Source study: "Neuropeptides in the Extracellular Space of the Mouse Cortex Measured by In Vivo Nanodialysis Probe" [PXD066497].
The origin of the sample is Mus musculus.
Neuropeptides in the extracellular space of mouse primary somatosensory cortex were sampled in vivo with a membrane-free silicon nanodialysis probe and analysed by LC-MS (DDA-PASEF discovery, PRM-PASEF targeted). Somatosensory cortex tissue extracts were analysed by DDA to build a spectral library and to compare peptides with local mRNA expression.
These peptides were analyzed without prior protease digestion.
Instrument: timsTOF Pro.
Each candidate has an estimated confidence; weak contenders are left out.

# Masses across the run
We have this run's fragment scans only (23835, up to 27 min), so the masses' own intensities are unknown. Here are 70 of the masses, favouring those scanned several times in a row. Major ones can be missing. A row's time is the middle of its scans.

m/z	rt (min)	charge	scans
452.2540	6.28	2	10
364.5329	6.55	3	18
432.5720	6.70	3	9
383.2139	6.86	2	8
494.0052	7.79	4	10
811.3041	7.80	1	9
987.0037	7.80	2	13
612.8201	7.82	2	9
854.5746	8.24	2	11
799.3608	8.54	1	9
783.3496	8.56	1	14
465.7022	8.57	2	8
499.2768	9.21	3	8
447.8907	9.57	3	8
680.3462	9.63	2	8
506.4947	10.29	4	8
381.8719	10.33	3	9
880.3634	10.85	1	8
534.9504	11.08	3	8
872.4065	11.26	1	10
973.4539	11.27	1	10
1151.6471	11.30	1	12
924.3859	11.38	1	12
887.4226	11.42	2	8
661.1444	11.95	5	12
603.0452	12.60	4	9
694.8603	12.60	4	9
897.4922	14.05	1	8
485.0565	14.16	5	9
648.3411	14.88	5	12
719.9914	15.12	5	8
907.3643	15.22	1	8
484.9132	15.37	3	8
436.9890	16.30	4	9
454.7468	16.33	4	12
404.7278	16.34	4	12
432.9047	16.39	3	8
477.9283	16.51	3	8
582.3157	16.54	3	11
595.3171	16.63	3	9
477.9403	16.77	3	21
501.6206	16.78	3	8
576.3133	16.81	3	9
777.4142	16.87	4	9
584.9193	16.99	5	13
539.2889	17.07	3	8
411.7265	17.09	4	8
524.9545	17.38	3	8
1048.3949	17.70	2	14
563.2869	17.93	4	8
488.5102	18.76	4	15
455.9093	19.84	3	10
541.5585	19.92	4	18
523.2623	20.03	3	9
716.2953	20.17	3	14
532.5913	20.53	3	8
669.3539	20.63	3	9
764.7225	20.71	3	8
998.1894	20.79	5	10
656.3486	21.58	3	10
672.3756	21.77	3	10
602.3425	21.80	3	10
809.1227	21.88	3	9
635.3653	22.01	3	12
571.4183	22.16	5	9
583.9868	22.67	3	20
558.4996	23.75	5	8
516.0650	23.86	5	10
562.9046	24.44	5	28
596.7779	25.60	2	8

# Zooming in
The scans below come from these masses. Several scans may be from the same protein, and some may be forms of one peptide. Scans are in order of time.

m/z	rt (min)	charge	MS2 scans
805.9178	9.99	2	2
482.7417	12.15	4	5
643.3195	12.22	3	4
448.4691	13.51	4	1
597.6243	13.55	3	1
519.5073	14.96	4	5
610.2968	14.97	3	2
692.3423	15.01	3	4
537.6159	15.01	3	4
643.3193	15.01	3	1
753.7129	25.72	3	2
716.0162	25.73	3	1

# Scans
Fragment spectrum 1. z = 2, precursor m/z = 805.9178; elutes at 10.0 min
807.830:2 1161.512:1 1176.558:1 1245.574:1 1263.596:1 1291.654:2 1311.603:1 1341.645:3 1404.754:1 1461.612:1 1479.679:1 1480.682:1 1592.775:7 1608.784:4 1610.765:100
Candidate: IRPEIHENYRING
Conf.: 0.60
Lower-ranked matches: none
From: V-type proton ATPase subunit G 1 (Atp6v1g1, Q9CR51), if the peptide is right
Peak assignments: 1341.645 (y11); 1291.654 (b10-NH3); 1404.754 (b11-NH3)

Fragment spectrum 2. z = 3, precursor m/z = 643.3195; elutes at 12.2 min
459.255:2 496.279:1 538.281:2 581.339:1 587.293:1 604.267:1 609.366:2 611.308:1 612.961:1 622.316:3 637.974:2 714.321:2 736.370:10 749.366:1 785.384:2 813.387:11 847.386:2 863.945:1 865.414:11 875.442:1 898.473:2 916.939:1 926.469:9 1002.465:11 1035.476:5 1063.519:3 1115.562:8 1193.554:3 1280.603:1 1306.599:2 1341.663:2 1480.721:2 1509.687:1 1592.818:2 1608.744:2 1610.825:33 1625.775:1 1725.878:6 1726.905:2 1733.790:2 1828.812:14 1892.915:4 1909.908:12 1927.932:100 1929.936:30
Candidate: VCDIRPEIHENYRING
Conf.: 0.99
Lower-ranked matches: none
From: V-type proton ATPase subunit G 1 (Atp6v1g1, Q9CR51)
Peak assignments: 622.316 (y5); 736.370 (y6 +N); 865.414 (y7 +E); 1002.465 (y8 +H); 1115.562 (y9 +I); 1341.663 (y11 +PE); 749.366 (y12^2+ +R); 1610.825 (y13 +I); 1725.878 (y14 +D); 587.293 (b5); 813.387 (b7 +PE); 926.469 (b8 +I); 1063.519 (b9 +H); 1306.599 (b11 +EN); 1625.775 (b13 +YR); 847.386 (y7-H2O); 1480.721 (y12-NH3); 1592.818 (y13-H2O); 1608.744 (b13-NH3); 898.473 (a8); 1927.932 (prec)

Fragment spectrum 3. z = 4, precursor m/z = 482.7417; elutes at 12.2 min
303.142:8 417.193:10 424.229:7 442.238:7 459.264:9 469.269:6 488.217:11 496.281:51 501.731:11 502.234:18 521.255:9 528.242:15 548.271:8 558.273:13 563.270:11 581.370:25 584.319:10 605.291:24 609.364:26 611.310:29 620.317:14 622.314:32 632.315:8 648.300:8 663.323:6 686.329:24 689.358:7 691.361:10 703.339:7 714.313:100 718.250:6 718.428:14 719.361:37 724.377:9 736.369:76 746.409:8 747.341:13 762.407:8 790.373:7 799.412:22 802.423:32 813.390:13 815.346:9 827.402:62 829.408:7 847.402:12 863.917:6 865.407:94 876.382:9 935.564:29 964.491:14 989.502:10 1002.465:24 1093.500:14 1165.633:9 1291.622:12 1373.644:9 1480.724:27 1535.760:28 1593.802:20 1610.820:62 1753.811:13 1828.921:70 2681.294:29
Same neutral mass as scan 2, in a different charge state and at about the same time. Shared peaks include scan 2's b7, y5, y6, y7, y8 and y13.
Candidate: VCDIRPEIHENYRING
Conf.: 0.90
Lower-ranked matches: none
From: V-type proton ATPase subunit G 1 (Atp6v1g1, Q9CR51)
Peak assignments: 459.264 (y4); 622.314 (y5 +Y); 736.369 (y6 +N); 865.407 (y7 +E); 1002.465 (y8 +H); 501.731 (y8^2+); 558.273 (y9^2+ +I); 1610.820 (y13); 813.390 (b7); 442.238 (y4-NH3); 605.291 (y5-NH3); 847.402 (y7-H2O); 1480.724 (y12-NH3); 1593.802 (y13-NH3); 496.281 (internal-IRPE)

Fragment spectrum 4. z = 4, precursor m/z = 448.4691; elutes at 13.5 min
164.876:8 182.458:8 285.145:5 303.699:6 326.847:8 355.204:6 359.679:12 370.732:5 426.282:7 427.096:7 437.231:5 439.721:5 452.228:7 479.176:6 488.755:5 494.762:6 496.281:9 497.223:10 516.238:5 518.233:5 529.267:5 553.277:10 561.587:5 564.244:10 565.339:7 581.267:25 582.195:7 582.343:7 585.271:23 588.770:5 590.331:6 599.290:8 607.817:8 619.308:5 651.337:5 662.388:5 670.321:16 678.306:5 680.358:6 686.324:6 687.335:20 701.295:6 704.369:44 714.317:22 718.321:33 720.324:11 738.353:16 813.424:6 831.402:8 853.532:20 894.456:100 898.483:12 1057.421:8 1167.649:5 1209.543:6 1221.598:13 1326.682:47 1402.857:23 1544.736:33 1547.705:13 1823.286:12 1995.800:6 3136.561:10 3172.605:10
Candidate: FVCDIRPEIHENYR
Conf.: 0.99
Lower-ranked matches: none
From: V-type proton ATPase subunit G 1 (Atp6v1g1, Q9CR51)
Peak assignments: 452.228 (y3 +NYR); 581.267 (y4 +E); 718.321 (y5 +H); 529.267 (y8^2+ +PEI); 1326.682 (y10 +IR); 1544.736 (y12 +CD); 831.402 (b7); 670.321 (b11^2+); 564.244 (y4-NH3); 701.295 (y5-NH3); 720.324 (internal-PEIHEN)

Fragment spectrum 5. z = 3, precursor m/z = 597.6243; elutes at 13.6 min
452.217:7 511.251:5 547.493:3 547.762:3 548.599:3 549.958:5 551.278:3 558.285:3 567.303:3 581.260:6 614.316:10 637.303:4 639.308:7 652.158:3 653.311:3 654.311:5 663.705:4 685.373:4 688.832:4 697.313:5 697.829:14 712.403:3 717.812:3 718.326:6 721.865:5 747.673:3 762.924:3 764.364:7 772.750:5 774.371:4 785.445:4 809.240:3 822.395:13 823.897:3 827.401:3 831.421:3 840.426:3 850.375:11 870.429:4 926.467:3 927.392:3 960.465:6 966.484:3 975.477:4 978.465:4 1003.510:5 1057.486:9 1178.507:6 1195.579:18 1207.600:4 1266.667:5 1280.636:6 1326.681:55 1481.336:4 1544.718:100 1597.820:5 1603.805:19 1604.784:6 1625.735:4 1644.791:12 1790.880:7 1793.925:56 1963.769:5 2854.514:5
Same neutral mass as scan 4, at another charge and at about the same time. Recurring here: that scan's b7, y3, y4, y5, y10 and y12.
Candidate: FVCDIRPEIHENYR
Conf.: 0.99
Lower-ranked matches: none
From: V-type proton ATPase subunit G 1 (Atp6v1g1, Q9CR51)
Peak assignments: 452.217 (y3 +NYR); 581.260 (y4 +E); 718.326 (y5 +H); 1057.486 (y8 +PEI); 1326.681 (y10 +IR); 1544.718 (y12 +CD); 822.395 (y13^2+ +V); 548.599 (y13^3+); 831.421 (b7); 960.465 (b8 +E); 1195.579 (y9-H2O); 764.364 (y12-NH3^2+)

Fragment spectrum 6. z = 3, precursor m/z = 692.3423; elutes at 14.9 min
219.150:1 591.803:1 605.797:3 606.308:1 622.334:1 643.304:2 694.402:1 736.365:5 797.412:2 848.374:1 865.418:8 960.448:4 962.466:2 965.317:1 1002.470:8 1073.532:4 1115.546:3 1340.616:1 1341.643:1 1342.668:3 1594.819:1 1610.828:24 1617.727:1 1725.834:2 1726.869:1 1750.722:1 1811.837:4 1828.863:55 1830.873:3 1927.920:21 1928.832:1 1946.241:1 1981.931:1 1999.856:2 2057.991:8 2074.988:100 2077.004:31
Against scan 3, the neutral mass is about 147.07 Da heavier. The peaks in common include scan 3's y6, y7, y8 and y13. Moved by the same mass: scan 3's b7 to 960.448 (b8 here).
Candidate: FVCDIRPEIHENYRING
Conf.: 0.99
Lower-ranked matches: none
From: V-type proton ATPase subunit G 1 (Atp6v1g1, Q9CR51)
Peak assignments: 622.334 (y5); 736.365 (y6 +N); 865.418 (y7 +E); 1002.470 (y8 +H); 1115.546 (y9 +I); 1341.643 (y11 +PE); 1610.828 (y13 +IR); 1725.834 (y14 +D); 1828.863 (y15 +C); 1927.920 (y16 +V); 960.448 (b8); 1073.532 (b9 +I); 605.797 (b10^2+ +H); 848.374 (y7-NH3); 797.412 (y13-NH3^2+); 1811.837 (y15-NH3); 1981.931 (b16-H2O); 219.150 (a2); 2074.988 (prec)

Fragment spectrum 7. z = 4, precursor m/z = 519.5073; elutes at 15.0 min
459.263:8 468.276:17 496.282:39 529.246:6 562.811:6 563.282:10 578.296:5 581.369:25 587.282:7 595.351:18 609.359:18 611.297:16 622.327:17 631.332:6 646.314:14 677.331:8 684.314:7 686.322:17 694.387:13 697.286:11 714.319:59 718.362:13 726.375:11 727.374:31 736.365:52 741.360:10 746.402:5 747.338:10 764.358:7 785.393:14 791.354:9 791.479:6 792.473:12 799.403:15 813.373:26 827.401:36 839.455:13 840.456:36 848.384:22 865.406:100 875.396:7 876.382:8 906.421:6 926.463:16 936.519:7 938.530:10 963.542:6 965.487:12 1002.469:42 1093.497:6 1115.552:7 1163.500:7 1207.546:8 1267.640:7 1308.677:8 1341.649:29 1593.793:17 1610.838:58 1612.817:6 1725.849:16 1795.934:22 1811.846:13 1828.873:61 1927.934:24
The same neutral mass as scan 6, at another charge and at about the same time. Recurring here: that scan's y7, y8, y9, y11, y13, y14, y15 and y16.
Candidate: FVCDIRPEIHENYRING
Conf.: 0.99
Lower-ranked matches: none
From: V-type proton ATPase subunit G 1 (Atp6v1g1, Q9CR51)
Peak assignments: 459.263 (y4); 622.327 (y5 +Y); 736.365 (y6 +N); 865.406 (y7 +E); 1002.469 (y8 +H); 1115.552 (y9 +I); 1341.649 (y11 +PE); 1610.838 (y13 +IR); 1725.849 (y14 +D); 1828.873 (y15 +C); 1927.934 (y16 +V); 848.384 (y7-NH3); 1593.793 (y13-NH3); 1811.846 (y15-NH3); 906.421 (y15-NH3^2+); 496.282 (internal-IRPE)

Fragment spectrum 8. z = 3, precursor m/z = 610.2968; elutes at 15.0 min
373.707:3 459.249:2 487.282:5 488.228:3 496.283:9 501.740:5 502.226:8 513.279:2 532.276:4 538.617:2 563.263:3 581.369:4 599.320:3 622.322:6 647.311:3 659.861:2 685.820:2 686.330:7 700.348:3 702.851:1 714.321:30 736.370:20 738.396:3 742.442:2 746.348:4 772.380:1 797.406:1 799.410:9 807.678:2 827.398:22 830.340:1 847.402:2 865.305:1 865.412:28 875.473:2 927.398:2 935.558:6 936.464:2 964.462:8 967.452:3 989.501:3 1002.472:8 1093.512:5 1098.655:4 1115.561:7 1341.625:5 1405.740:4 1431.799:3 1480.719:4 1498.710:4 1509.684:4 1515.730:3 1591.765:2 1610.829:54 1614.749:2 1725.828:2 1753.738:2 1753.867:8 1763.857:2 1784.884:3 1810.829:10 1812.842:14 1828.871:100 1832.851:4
Relative to scan 2, this peptide measures about 99.07 Da lighter. Recurring here: scan 2's y5, y6, y7, y8, y9 and y13. Moved by the same mass: that scan's b5 to 488.228 (b4 here), b7 to 714.321 (b6 here), b8 to 827.398 (b7 here), b9 to 964.462 (b8 here).
Candidate: CDIRPEIHENYRING
Conf.: 0.99
Lower-ranked matches: none
From: V-type proton ATPase subunit G 1 (Atp6v1g1, Q9CR51)
Peak assignments: 622.322 (y5); 736.370 (y6 +N); 865.412 (y7 +E); 1002.472 (y8 +H); 501.740 (y8^2+); 1115.561 (y9 +I); 1610.829 (y13); 488.228 (b4); 714.321 (b6 +PE); 827.398 (b7 +I); 964.462 (b8 +H); 1093.512 (b9 +E); 685.820 (b11^2+ +NY); 1753.867 (b14 +RIN); 847.402 (y7-H2O); 1480.719 (y12-NH3); 797.406 (y13-NH3^2+); 1509.684 (b12-NH3); 686.330 (a6); 799.410 (a7); 936.464 (a8); 1828.871 (prec); 496.283 (internal-IRPE)

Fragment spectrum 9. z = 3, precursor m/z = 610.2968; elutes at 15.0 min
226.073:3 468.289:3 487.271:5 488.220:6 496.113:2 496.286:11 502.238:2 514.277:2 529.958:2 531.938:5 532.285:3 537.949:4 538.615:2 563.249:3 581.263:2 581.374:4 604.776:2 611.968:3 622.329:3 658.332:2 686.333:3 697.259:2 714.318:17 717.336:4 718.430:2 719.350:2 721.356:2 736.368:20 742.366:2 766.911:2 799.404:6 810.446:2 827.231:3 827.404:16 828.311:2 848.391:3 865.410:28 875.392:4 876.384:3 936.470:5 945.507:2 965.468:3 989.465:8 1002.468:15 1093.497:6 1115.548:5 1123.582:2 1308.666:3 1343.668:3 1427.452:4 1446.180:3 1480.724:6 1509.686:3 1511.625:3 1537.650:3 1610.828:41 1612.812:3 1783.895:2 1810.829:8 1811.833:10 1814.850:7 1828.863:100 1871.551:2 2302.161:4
The same precursor as scan 8 and at about the same time. The peaks in common include that scan's b7, b9, y5, y6, y7, y8, y9 and y13.
Candidate: CDIRPEIHENYRING
Conf.: 0.99
Lower-ranked matches: none
From: V-type proton ATPase subunit G 1 (Atp6v1g1, Q9CR51)
Peak assignments: 622.329 (y5); 736.368 (y6 +N); 865.410 (y7 +E); 1002.468 (y8 +H); 1115.548 (y9 +I); 1610.828 (y13); 488.220 (b4); 714.318 (b6 +PE); 827.404 (b7 +I); 1093.497 (b9 +HE); 719.350 (y6-NH3); 848.391 (y7-NH3); 1480.724 (y12-NH3); 1509.686 (b12-NH3); 799.404 (a7); 1828.863 (prec); 496.286 (internal-IRPE); 563.249 (internal-ENYR)

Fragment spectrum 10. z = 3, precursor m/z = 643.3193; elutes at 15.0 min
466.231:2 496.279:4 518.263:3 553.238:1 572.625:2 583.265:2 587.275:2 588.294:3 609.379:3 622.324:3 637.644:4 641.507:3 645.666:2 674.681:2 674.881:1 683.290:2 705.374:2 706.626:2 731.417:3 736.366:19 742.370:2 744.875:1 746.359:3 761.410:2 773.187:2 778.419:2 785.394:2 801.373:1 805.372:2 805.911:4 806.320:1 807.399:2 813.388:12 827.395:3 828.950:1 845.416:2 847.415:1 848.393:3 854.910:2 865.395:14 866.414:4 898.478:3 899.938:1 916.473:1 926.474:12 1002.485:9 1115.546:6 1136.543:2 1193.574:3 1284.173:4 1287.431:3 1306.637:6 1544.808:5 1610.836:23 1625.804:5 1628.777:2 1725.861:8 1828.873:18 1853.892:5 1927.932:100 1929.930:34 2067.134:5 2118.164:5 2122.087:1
The same precursor as scan 2, but 3 min later. The peaks in common include scan 2's b8, b13, y5, y6, y8, y9, y13 and y14.
Candidate: VCDIRPEIHENYRING
Conf.: 0.99
Lower-ranked matches: none
From: V-type proton ATPase subunit G 1 (Atp6v1g1, Q9CR51)
Peak assignments: 622.324 (y5); 736.366 (y6 +N); 1002.485 (y8 +HE); 1115.546 (y9 +I); 1610.836 (y13); 805.911 (y13^2+); 1725.861 (y14 +D); 1828.873 (y15 +C); 813.388 (b7); 926.474 (b8 +I); 1306.637 (b11 +HEN); 1625.804 (b13 +YR); 847.415 (y7-H2O); 848.393 (y7-NH3); 854.910 (y14-NH3^2+); 785.394 (a7); 898.478 (a8); 637.644 (prec-NH3^3+); 1927.932 (prec)

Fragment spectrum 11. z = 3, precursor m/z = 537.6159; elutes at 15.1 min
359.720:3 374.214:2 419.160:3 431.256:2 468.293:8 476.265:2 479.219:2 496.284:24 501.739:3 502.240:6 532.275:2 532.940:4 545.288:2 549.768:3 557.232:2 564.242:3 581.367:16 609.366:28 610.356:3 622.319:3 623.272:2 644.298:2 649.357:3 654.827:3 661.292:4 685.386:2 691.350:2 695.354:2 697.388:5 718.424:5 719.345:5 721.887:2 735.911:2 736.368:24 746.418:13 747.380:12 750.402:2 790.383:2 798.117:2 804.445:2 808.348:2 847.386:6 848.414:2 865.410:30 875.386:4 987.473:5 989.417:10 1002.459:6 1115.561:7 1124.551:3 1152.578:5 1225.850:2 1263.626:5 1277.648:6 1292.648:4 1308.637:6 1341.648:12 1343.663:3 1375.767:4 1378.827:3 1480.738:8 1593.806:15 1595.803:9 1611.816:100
Against scan 8, this peptide measures about 218.04 Da lighter. The peaks in common include that scan's y5, y6, y7, y8, y8^2+ and y9. Moved by the same mass: scan 8's b6 to 496.284 (b4 here), b7 to 609.366 (b5 here), b8 to 746.418 (b6 here).
Candidate: IRPEIHENYRING
Conf.: 0.99
Lower-ranked matches: none
From: V-type proton ATPase subunit G 1 (Atp6v1g1, Q9CR51)
Peak assignments: 622.319 (y5); 736.368 (y6 +N); 865.410 (y7 +E); 1002.459 (y8 +H); 501.739 (y8^2+); 1115.561 (y9 +I); 1341.648 (y11 +PE); 496.284 (b4); 609.366 (b5 +I); 746.418 (b6 +H); 1152.578 (b9 +ENY); 654.827 (b10^2+ +R); 719.345 (y6-NH3); 847.386 (y7-H2O); 549.768 (y9-NH3^2+); 1480.738 (y12-NH3); 468.293 (a4)

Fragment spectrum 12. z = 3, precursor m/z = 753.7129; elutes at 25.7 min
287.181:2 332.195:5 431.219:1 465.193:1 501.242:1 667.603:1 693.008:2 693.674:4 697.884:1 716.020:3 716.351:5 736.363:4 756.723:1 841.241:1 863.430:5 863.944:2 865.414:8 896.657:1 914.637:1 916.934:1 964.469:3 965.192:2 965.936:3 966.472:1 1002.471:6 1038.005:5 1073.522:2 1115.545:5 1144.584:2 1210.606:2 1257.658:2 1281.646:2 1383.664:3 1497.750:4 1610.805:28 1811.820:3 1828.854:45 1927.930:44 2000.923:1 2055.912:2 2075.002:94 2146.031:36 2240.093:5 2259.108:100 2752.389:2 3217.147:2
Compared with scan 6, this peptide measures about 184.11 Da heavier. The peaks in common include that scan's y6, y7, y8, y9, y15 and y16. Moved by the same mass: that scan's b8 to 1144.584 (b10 here), b9 to 1257.658 (b11 here).
Candidate: LAFVCDIRPEIHENYRING
Conf.: 0.99
Lower-ranked matches: none
From: V-type proton ATPase subunit G 1 (Atp6v1g1, Q9CR51)
Peak assignments: 736.363 (y6); 865.414 (y7 +E); 1002.471 (y8 +H); 1115.545 (y9 +I); 1497.750 (y12 +RPE); 863.430 (y14^2+ +DI); 1828.854 (y15 +C); 1927.930 (y16 +V); 964.469 (y16^2+); 2075.002 (y17 +F); 1038.005 (y17^2+); 2146.031 (y18 +A); 1073.522 (y18^2+); 716.020 (y18^3+); 332.195 (b3 +LAF); 1144.584 (b10); 1257.658 (b11 +I); 1811.820 (y15-NH3); 2259.108 (prec); 716.351 (y18^3+ M+1)

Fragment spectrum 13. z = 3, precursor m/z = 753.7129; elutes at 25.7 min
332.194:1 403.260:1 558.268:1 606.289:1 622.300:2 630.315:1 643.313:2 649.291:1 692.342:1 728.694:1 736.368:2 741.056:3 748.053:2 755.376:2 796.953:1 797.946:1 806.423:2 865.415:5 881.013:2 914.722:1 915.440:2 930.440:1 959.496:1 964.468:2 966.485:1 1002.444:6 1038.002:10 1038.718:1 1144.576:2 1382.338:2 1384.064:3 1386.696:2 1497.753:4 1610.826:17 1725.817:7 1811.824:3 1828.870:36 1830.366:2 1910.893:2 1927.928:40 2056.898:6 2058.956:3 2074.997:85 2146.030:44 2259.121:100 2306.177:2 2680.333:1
Same precursor as scan 12 and at about the same time. The peaks in common include that scan's y7, y12, y15, y16, y16^2+, y17, y17^2+ and y18.
Candidate: LAFVCDIRPEIHENYRING
Conf.: 0.99
Lower-ranked matches: none
From: V-type proton ATPase subunit G 1 (Atp6v1g1, Q9CR51)
Peak assignments: 736.368 (y6); 865.415 (y7 +E); 1497.753 (y12); 1610.826 (y13 +I); 1828.870 (y15 +CD); 1927.928 (y16 +V); 964.468 (y16^2+); 643.313 (y16^3+); 2074.997 (y17 +F); 1038.002 (y17^2+); 692.342 (y17^3+); 2146.030 (y18 +A); 332.194 (b3 +LAF); 649.291 (b6 +VCD); 1144.576 (b10); 1811.824 (y15-NH3); 1910.893 (y16-NH3); 2259.121 (prec)

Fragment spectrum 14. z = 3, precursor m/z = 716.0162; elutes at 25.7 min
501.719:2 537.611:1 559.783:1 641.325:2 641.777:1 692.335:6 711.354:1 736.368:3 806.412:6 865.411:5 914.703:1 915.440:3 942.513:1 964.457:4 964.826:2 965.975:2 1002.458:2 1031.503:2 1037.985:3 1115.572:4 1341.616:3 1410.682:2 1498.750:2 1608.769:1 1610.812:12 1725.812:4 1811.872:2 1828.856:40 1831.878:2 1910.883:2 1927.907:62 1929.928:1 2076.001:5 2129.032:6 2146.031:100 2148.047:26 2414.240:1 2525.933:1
Against scan 6, this peptide measures about 71.02 Da heavier. Shared peaks include that scan's y6, y7, y8, y13, y15 and y16.
Candidate: AFVCDIRPEIHENYRING
Conf.: 0.90
Lower-ranked matches: none
From: V-type proton ATPase subunit G 1 (Atp6v1g1, Q9CR51)
Peak assignments: 736.368 (y6); 865.411 (y7 +E); 1002.458 (y8 +H); 1115.572 (y9 +I); 1610.812 (y13); 1828.856 (y15 +CD); 1927.907 (y16 +V); 964.457 (y16^2+); 1037.985 (y17^2+ +F); 692.335 (y17^3+); 1031.503 (b9); 641.325 (b11^2+ +IH); 1410.682 (b12 +E); 1811.872 (y15-NH3); 1910.883 (y16-NH3); 2146.031 (prec)

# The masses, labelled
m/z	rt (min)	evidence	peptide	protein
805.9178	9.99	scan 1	IRPEIHENYRING (uncertain)	Atp6v1g1, if the peptide is right
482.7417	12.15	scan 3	VCDIRPEIHENYRING	Atp6v1g1
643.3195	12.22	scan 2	VCDIRPEIHENYRING	Atp6v1g1
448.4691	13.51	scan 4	FVCDIRPEIHENYR	Atp6v1g1
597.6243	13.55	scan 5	FVCDIRPEIHENYR	Atp6v1g1
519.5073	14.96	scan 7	FVCDIRPEIHENYRING	Atp6v1g1
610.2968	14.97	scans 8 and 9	CDIRPEIHENYRING	Atp6v1g1
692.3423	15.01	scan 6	FVCDIRPEIHENYRING	Atp6v1g1
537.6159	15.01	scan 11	IRPEIHENYRING	Atp6v1g1
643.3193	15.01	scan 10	VCDIRPEIHENYRING	Atp6v1g1
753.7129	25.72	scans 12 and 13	LAFVCDIRPEIHENYRING	Atp6v1g1
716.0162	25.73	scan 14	AFVCDIRPEIHENYRING	Atp6v1g1

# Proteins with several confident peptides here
- Scans 2, 3, 4, 5, 6, 7, 8, 9, 10, 11, 12, 13 and 14: 7 peptides of V-type proton ATPase subunit G 1 (Atp6v1g1, Q9CR51). These scans cover residues 100-118 of its 118 residues. Scan 1 may belong here too.